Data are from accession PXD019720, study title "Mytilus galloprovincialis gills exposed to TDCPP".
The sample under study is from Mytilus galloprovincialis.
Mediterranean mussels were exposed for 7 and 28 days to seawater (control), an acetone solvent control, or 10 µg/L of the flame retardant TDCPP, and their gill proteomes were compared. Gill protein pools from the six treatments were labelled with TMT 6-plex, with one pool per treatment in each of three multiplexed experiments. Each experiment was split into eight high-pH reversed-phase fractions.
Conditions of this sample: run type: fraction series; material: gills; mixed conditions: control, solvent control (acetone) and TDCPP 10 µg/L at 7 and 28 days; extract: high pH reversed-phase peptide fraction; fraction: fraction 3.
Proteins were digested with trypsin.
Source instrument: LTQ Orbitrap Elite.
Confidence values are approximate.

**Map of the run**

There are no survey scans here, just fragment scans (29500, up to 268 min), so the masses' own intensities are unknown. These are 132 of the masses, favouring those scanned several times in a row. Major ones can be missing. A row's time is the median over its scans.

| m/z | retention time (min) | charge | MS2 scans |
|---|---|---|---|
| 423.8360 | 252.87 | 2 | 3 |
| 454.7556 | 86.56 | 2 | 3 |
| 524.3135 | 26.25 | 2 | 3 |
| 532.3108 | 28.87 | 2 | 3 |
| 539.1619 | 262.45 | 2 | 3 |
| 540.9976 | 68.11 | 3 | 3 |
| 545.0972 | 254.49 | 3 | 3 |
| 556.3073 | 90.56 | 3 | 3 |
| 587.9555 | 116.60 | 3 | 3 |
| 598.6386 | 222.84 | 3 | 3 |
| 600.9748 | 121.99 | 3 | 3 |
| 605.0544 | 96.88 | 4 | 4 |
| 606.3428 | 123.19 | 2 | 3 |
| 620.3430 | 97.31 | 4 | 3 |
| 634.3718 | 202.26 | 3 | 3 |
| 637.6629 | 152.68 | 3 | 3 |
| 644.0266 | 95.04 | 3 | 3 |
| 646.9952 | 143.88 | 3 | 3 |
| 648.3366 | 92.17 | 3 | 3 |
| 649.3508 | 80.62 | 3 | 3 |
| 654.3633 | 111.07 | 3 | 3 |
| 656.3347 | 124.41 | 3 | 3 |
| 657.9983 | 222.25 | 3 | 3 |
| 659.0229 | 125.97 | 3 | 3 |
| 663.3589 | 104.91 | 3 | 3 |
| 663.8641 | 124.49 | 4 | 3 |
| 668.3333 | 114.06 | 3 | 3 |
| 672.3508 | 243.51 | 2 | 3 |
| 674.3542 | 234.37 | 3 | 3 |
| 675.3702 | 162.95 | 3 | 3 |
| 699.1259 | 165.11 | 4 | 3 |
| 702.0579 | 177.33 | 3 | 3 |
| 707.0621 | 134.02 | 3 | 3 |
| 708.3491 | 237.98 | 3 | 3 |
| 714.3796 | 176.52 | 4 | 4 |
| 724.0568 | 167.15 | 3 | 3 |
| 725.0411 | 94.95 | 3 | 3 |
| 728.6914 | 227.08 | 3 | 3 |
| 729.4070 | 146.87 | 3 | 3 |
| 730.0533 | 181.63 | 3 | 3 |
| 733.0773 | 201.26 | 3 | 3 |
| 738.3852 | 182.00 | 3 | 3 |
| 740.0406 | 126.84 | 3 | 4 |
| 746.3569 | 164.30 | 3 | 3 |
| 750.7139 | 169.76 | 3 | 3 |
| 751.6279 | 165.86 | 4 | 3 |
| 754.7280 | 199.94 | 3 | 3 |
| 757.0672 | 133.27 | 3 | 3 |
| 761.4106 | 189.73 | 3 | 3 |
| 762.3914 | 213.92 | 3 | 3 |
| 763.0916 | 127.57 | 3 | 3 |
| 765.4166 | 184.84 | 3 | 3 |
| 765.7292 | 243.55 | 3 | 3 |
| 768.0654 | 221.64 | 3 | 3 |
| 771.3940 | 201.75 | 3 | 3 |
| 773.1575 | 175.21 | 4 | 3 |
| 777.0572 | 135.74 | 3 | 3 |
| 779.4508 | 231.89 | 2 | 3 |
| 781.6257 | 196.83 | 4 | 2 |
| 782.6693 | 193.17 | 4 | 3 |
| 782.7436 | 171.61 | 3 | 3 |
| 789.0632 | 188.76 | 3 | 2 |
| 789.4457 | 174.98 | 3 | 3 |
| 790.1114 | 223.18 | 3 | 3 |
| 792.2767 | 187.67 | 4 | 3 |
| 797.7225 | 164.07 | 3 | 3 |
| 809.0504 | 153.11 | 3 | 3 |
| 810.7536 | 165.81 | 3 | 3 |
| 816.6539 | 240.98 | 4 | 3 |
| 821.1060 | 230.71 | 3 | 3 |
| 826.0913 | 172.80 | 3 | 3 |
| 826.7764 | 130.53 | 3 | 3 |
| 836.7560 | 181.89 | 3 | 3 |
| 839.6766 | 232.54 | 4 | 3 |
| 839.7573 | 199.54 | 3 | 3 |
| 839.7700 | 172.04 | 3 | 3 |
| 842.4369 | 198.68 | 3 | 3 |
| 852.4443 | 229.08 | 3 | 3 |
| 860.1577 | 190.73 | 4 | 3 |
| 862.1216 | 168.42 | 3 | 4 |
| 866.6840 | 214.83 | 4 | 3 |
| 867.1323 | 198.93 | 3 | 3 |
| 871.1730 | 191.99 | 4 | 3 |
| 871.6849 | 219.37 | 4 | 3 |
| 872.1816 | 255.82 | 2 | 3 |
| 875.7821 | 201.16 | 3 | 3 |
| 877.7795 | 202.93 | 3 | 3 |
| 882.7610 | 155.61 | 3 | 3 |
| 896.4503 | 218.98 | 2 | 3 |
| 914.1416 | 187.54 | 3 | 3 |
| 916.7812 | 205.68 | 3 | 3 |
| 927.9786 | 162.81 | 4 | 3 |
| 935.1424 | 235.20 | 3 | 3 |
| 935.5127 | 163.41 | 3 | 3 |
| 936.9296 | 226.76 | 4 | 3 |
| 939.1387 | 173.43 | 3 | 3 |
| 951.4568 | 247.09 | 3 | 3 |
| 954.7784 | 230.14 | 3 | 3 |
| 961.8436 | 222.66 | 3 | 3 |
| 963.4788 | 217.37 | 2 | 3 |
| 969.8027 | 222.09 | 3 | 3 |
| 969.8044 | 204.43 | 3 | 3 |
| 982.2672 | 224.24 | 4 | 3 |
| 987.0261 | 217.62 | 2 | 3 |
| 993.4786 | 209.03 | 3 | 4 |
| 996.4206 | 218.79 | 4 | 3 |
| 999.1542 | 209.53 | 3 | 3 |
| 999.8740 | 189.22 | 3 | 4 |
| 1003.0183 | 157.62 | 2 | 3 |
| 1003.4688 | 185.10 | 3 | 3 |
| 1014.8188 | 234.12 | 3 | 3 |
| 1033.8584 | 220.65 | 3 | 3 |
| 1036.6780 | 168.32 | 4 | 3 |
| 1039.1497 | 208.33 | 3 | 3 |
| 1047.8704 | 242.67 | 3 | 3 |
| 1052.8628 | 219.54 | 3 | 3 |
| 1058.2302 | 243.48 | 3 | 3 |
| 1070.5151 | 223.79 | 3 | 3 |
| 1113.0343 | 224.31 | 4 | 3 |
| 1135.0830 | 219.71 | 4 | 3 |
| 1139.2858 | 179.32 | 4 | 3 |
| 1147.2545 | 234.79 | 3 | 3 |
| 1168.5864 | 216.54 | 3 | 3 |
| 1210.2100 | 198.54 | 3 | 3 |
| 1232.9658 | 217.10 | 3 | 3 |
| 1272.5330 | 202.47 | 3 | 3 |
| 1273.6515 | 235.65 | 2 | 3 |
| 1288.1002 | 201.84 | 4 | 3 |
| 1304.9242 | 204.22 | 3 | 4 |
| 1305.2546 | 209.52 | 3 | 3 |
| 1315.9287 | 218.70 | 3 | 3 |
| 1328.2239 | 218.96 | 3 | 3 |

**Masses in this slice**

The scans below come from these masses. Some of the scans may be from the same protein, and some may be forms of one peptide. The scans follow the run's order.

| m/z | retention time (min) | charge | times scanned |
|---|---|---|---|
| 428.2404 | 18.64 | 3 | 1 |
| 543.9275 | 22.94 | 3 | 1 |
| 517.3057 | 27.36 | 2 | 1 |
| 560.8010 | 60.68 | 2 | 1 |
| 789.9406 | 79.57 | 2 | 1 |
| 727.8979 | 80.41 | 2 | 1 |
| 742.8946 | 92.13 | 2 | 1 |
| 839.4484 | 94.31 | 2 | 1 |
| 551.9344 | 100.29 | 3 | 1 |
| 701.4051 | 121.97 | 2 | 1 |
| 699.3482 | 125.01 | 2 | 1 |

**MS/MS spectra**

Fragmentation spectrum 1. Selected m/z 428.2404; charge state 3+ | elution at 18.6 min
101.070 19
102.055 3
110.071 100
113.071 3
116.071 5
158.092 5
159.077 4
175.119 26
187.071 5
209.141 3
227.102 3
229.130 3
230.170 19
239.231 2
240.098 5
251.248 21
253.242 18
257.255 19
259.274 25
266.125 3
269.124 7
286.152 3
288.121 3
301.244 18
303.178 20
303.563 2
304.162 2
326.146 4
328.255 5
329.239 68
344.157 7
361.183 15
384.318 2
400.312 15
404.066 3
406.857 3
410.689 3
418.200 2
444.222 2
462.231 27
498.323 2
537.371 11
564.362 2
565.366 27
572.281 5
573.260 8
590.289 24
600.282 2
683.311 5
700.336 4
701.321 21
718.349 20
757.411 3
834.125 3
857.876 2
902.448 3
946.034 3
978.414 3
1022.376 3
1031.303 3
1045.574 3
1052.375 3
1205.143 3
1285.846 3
Ions assigned:
m/z 110.07: H immonium
m/z 329.24: b1
m/z 565.37: b3
m/z 462.23: y4
m/z 175.12: y1
m/z 590.29: y5
m/z 701.32: y6-NH3
m/z 718.35: y6
m/z 230.17: tag ion
m/z 101.07: Q immonium
m/z 301.24: a1
m/z 361.18: y3
m/z 400.31: a2
m/z 537.37: a3
m/z 573.26: y5-NH3
m/z 344.16: y3-NH3
m/z 572.28: y5-H2O
m/z 187.07: int(GE)
m/z 158.09: y1-NH3
m/z 700.34: y6-H2O
m/z 159.08: int(TG)
m/z 288.12: int(TGE)
m/z 102.06: E immonium
m/z 286.15: y2-H2O
m/z 266.13: int(HQ)
m/z 444.22: y4-H2O
m/z 304.16: y2
Likeliest peptide: [TMT6plex]-VVHQQTGER (99%)
Source protein: Myosin I (MGAL_10B026150, A0A8B6BZN5)

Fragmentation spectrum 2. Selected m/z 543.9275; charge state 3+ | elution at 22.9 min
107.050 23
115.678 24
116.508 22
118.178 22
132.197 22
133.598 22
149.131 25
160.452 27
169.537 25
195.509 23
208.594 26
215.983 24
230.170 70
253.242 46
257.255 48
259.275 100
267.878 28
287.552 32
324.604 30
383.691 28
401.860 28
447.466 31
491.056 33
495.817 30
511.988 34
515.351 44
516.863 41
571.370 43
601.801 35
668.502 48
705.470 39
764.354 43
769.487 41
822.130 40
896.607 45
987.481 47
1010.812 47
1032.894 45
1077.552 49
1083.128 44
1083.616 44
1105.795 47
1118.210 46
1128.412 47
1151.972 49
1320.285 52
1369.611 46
Ions assigned:
m/z 1077.55: y9
Likeliest peptide: [Acetyl]-MEIHSSSLEWNVR (60%)
Source protein: Uncharacterized protein (MGAL_10B018723, A0A8B6DN96), if the peptide is right

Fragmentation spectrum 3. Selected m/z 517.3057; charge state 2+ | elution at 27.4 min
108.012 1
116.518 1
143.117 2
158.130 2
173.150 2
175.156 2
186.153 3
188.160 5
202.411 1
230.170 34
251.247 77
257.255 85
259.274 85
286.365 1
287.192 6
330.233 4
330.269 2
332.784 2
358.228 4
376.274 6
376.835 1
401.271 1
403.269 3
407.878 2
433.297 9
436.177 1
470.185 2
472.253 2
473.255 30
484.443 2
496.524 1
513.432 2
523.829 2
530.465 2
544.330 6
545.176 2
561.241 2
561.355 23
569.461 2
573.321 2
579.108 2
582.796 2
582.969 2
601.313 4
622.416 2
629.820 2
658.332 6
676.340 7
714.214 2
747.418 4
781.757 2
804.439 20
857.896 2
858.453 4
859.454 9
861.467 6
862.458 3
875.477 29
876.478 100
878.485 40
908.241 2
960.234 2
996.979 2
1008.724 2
Ions assigned: -
Likeliest peptide: unassigned

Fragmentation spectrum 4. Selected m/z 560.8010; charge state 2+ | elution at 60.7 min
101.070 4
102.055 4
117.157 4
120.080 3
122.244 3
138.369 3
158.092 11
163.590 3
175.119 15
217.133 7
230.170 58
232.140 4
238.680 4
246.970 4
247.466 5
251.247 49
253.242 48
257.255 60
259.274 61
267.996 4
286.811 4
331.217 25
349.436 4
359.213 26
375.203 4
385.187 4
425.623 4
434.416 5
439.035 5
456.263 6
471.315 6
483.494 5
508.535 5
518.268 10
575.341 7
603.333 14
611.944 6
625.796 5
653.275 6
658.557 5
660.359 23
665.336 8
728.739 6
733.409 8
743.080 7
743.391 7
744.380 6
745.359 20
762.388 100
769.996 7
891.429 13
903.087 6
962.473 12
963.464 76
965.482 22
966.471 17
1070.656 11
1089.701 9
Ions assigned:
m/z 762.39: y7
m/z 230.17: tag ion
m/z 359.21: b1
m/z 331.22: a1
m/z 660.36: b4
m/z 745.36: y7-NH3
m/z 175.12: y1
m/z 603.33: b3
m/z 158.09: y1-NH3
m/z 518.27: y5
m/z 665.34: y6
m/z 575.34: a3
m/z 743.39: b5-H2O
m/z 744.38: y7-H2O
m/z 456.26: b2
m/z 101.07: Q immonium
m/z 232.14: y2
m/z 102.06: E immonium
m/z 120.08: F immonium
Likeliest peptide: [TMT6plex]-EPFGTQGR (99%)
Source protein: Glucose-6-phosphate 1-dehydrogenase (MGAL_10B052569, A0A8B6F4F8)

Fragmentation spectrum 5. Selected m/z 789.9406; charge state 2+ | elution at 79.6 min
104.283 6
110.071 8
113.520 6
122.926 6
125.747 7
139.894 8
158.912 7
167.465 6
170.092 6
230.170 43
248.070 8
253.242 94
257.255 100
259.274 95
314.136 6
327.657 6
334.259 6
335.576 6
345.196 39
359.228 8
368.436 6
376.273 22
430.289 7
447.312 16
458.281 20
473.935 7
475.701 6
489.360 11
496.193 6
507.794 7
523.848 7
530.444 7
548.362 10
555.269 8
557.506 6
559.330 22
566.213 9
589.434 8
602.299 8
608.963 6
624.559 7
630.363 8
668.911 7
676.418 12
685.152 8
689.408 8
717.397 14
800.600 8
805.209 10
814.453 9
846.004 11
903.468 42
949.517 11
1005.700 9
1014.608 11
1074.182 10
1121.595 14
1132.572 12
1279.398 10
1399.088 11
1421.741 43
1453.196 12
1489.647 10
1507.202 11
Ions assigned:
m/z 230.17: tag ion
m/z 903.47: b7
m/z 345.20: b1
m/z 559.33: b3
m/z 376.27: y1
m/z 458.28: b2
m/z 447.31: y2
m/z 1121.60: y9
m/z 717.40: b5
m/z 676.42: y4
m/z 1132.57: b9
m/z 949.52: y7
m/z 548.36: y3
m/z 630.36: b4
m/z 430.29: a2
Likeliest peptide: [TMT6plex]-DLTASADQTAK[TMT6plex] (99%)
Source protein: Very long-chain specific acyl-CoA dehydrogenase, mitochondrial (MGAL_10B037094, A0A8B6BWA9)

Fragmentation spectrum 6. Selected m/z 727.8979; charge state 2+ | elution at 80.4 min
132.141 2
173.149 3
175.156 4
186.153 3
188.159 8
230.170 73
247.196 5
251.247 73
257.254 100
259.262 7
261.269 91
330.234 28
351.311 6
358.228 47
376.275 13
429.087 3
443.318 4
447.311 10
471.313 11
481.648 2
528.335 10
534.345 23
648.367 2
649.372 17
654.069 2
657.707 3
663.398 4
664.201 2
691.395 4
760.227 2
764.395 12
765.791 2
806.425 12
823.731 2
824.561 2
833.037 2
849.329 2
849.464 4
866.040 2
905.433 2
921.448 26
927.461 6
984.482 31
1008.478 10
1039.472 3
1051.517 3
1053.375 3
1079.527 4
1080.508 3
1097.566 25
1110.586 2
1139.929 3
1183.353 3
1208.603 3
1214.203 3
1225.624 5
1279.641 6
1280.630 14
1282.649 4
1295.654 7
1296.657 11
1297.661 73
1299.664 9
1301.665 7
Ions assigned:
m/z 230.17: tag ion
m/z 358.23: b1
m/z 984.48: y7
m/z 330.23: a1
m/z 921.45: b6
m/z 1097.57: y8
m/z 534.35: y3
m/z 649.37: y4
m/z 376.28: y1
m/z 764.40: y5
m/z 806.43: b5
m/z 471.31: b2
m/z 1008.48: b7
m/z 528.34: b3
m/z 447.31: y2
m/z 927.46: y6
m/z 663.40: a4
m/z 1079.53: b8
m/z 691.40: b4
m/z 443.32: a2
m/z 1051.52: a8
Likeliest peptide: [TMT6plex]-QIGYDDSAK[TMT6plex] (99%)
Source protein: S-adenosylmethionine synthase (MGAL_10B001377, A0A8B6BFG4)

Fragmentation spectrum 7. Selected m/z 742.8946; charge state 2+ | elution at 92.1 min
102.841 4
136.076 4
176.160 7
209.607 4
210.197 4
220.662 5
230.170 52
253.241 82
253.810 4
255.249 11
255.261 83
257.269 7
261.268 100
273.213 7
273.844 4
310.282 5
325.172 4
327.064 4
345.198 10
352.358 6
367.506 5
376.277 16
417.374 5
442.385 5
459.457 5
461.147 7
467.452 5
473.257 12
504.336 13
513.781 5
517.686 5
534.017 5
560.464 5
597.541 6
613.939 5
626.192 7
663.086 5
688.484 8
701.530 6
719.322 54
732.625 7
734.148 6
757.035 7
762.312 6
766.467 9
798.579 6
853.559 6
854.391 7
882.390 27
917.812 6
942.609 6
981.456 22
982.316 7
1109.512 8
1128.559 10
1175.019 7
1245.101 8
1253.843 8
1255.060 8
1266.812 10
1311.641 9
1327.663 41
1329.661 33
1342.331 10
Ions assigned:
m/z 719.32: b4
m/z 230.17: tag ion
m/z 882.39: b5
m/z 981.46: b6
m/z 376.28: y1
m/z 504.34: y2
m/z 473.26: b2
m/z 345.20: b1
m/z 766.47: y4
m/z 1109.51: b7
m/z 854.39: a5
m/z 136.08: Y immonium
Likeliest peptide: [TMT6plex]-DQMDYVQK[TMT6plex] (99%)
Source protein: Tetraspanin (MGAL_10B025636, A0A8B6CPR0)

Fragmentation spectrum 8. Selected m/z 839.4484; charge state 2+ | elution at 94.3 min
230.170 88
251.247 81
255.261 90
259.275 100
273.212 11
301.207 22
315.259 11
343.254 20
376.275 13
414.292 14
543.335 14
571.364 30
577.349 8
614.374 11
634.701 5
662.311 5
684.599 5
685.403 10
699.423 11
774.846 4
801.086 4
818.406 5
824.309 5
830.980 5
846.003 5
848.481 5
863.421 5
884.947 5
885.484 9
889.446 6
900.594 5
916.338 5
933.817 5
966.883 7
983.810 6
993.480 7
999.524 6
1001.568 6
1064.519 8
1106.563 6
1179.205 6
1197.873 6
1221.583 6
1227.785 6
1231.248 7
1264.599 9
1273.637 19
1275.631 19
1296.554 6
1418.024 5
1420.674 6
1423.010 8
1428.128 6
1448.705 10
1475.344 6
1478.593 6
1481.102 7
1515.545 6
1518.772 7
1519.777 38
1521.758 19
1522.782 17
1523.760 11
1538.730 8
Ions assigned:
m/z 230.17: tag ion
m/z 301.21: b1
m/z 414.29: b2
m/z 543.34: b3
m/z 614.37: b4
m/z 273.21: a1
m/z 685.40: b5
m/z 1264.60: y10
m/z 1064.52: y8
m/z 993.48: y7
Likeliest peptide: [TMT6plex]-AIEAAGGK[TMT6plex]C[Carbamidomethyl]DID (90%)
Source protein: Large ribosomal subunit protein bL12m (MGAL_10B083196, A0A8B6DAJ6)

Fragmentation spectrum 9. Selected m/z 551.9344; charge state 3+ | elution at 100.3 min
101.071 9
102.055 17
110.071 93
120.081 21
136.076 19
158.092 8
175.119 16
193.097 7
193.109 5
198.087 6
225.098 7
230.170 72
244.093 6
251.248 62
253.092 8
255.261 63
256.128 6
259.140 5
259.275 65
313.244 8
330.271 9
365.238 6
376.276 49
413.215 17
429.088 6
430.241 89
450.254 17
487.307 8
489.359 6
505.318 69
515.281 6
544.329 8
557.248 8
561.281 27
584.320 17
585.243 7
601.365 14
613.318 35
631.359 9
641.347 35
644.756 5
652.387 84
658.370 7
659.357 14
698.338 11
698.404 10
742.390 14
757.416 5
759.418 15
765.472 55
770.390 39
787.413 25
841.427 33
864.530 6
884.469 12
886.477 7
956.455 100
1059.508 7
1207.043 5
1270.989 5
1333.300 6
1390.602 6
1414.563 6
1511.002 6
Ions assigned:
m/z 956.46: b6
m/z 110.07: H immonium
m/z 430.24: y4
m/z 230.17: tag ion
m/z 613.32: b3
m/z 841.43: b5
m/z 561.28: y5
m/z 136.08: Y immonium
m/z 413.22: y4-NH3
m/z 450.25: b2
m/z 175.12: y1
m/z 698.34: y6
m/z 158.09: y1-NH3
m/z 256.13: int(PGT)
m/z 365.24: a1
m/z 259.14: y2-NH3
Likeliest peptide: [TMT6plex]-YGYLDDHMPGTR (99%)
Source protein: Matrix metalloproteinase-14 (Membrane-inserted) (MGAL_10B064187, A0A8B6GWE8)

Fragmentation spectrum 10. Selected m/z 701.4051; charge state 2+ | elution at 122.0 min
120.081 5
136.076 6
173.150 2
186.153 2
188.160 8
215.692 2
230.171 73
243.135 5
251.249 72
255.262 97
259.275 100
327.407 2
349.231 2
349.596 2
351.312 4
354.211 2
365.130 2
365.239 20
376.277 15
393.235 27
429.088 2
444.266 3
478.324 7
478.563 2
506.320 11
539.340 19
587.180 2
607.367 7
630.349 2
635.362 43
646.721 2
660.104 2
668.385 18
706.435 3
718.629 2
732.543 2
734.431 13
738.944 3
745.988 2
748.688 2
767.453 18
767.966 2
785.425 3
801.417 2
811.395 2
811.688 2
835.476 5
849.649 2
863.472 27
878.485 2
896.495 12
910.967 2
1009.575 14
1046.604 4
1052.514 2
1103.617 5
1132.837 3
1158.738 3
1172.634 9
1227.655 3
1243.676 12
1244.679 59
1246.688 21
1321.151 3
Ions assigned:
m/z 230.17: tag ion
m/z 635.36: b3
m/z 393.24: b1
m/z 863.47: b5
m/z 365.24: a1
m/z 539.34: y2
m/z 668.39: y3
m/z 767.45: y4
m/z 376.28: y1
m/z 1009.58: y6
m/z 734.43: b4
m/z 896.50: y5
m/z 506.32: b2
m/z 478.32: a2
m/z 607.37: a3
m/z 136.08: Y immonium
m/z 835.48: a5
m/z 706.44: a4
m/z 878.49: y5-H2O
Likeliest peptide: [TMT6plex]-YLEVEYK[TMT6plex] (99%)
Source protein: SUEL-type lectin domain-containing protein (MGAL_10B065918, A0A8B6CG91)

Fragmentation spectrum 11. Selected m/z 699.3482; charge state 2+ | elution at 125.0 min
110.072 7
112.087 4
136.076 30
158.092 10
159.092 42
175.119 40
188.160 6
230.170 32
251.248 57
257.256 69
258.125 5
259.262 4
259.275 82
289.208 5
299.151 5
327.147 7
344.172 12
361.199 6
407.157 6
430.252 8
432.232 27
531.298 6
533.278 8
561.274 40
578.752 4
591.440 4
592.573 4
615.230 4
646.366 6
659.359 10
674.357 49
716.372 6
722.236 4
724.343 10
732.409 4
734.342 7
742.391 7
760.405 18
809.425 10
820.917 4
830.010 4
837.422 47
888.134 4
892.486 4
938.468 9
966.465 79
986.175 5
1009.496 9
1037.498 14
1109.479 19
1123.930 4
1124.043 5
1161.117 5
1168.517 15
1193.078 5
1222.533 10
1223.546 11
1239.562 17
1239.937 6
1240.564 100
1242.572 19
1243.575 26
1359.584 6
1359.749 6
Ions assigned:
m/z 966.47: b6
m/z 674.36: b4
m/z 837.42: b5
m/z 159.09: W immonium
m/z 175.12: y1
m/z 561.27: b3
m/z 230.17: tag ion
m/z 136.08: Y immonium
m/z 432.23: b2
m/z 1037.50: b7
m/z 344.17: y2-NH3
m/z 158.09: y1-NH3
m/z 809.43: a5
m/z 724.34: y5
m/z 938.47: a6
m/z 533.28: a3
m/z 361.20: y2
m/z 646.37: a4
m/z 289.21: a1
m/z 112.09: R-NH3 immonium
Likeliest peptide: [TMT6plex]-SDELYEAWR (99%)
Source protein: Glucose-6-phosphate 1-dehydrogenase (MGAL_10B052569, A0A8B6F4F8)

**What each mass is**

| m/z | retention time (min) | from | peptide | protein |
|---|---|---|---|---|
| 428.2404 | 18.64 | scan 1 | [TMT6plex]-VVHQQTGER | Myosin I (A0A8B6BZN5) |
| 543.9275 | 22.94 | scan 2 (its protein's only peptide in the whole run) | [Acetyl]-MEIHSSSLEWNVR (uncertain) | Uncharacterized protein (A0A8B6DN96), if the peptide is right (rests on one peptide) |
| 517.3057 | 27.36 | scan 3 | not assigned | - |
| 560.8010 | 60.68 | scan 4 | [TMT6plex]-EPFGTQGR | Glucose-6-phosphate 1-dehydrogenase (A0A8B6F4F8) |
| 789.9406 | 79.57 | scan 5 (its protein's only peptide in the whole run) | [TMT6plex]-DLTASADQTAK[TMT6plex] | Very long-chain specific acyl-CoA dehydrogenase, mitochondrial (A0A8B6BWA9) (rests on one peptide) |
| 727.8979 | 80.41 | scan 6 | [TMT6plex]-QIGYDDSAK[TMT6plex] | S-adenosylmethionine synthase (A0A8B6BFG4) |
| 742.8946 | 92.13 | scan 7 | [TMT6plex]-DQMDYVQK[TMT6plex] | Tetraspanin (A0A8B6CPR0) |
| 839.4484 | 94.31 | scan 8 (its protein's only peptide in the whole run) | [TMT6plex]-AIEAAGGK[TMT6plex]C[Carbamidomethyl]DID | Large ribosomal subunit protein bL12m (A0A8B6DAJ6) (rests on one peptide) |
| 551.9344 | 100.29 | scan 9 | [TMT6plex]-YGYLDDHMPGTR | Matrix metalloproteinase-14 (Membrane-inserted) (A0A8B6GWE8) |
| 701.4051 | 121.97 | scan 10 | [TMT6plex]-YLEVEYK[TMT6plex] | SUEL-type lectin domain-containing protein (A0A8B6CG91) |
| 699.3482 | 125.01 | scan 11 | [TMT6plex]-SDELYEAWR | Glucose-6-phosphate 1-dehydrogenase (A0A8B6F4F8) |

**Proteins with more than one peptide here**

- Scans 4 and 11: 2 peptides of Glucose-6-phosphate 1-dehydrogenase (MGAL_10B052569, A0A8B6F4F8). These scans cover residues 271-278 and 488-496 of its 552 residues.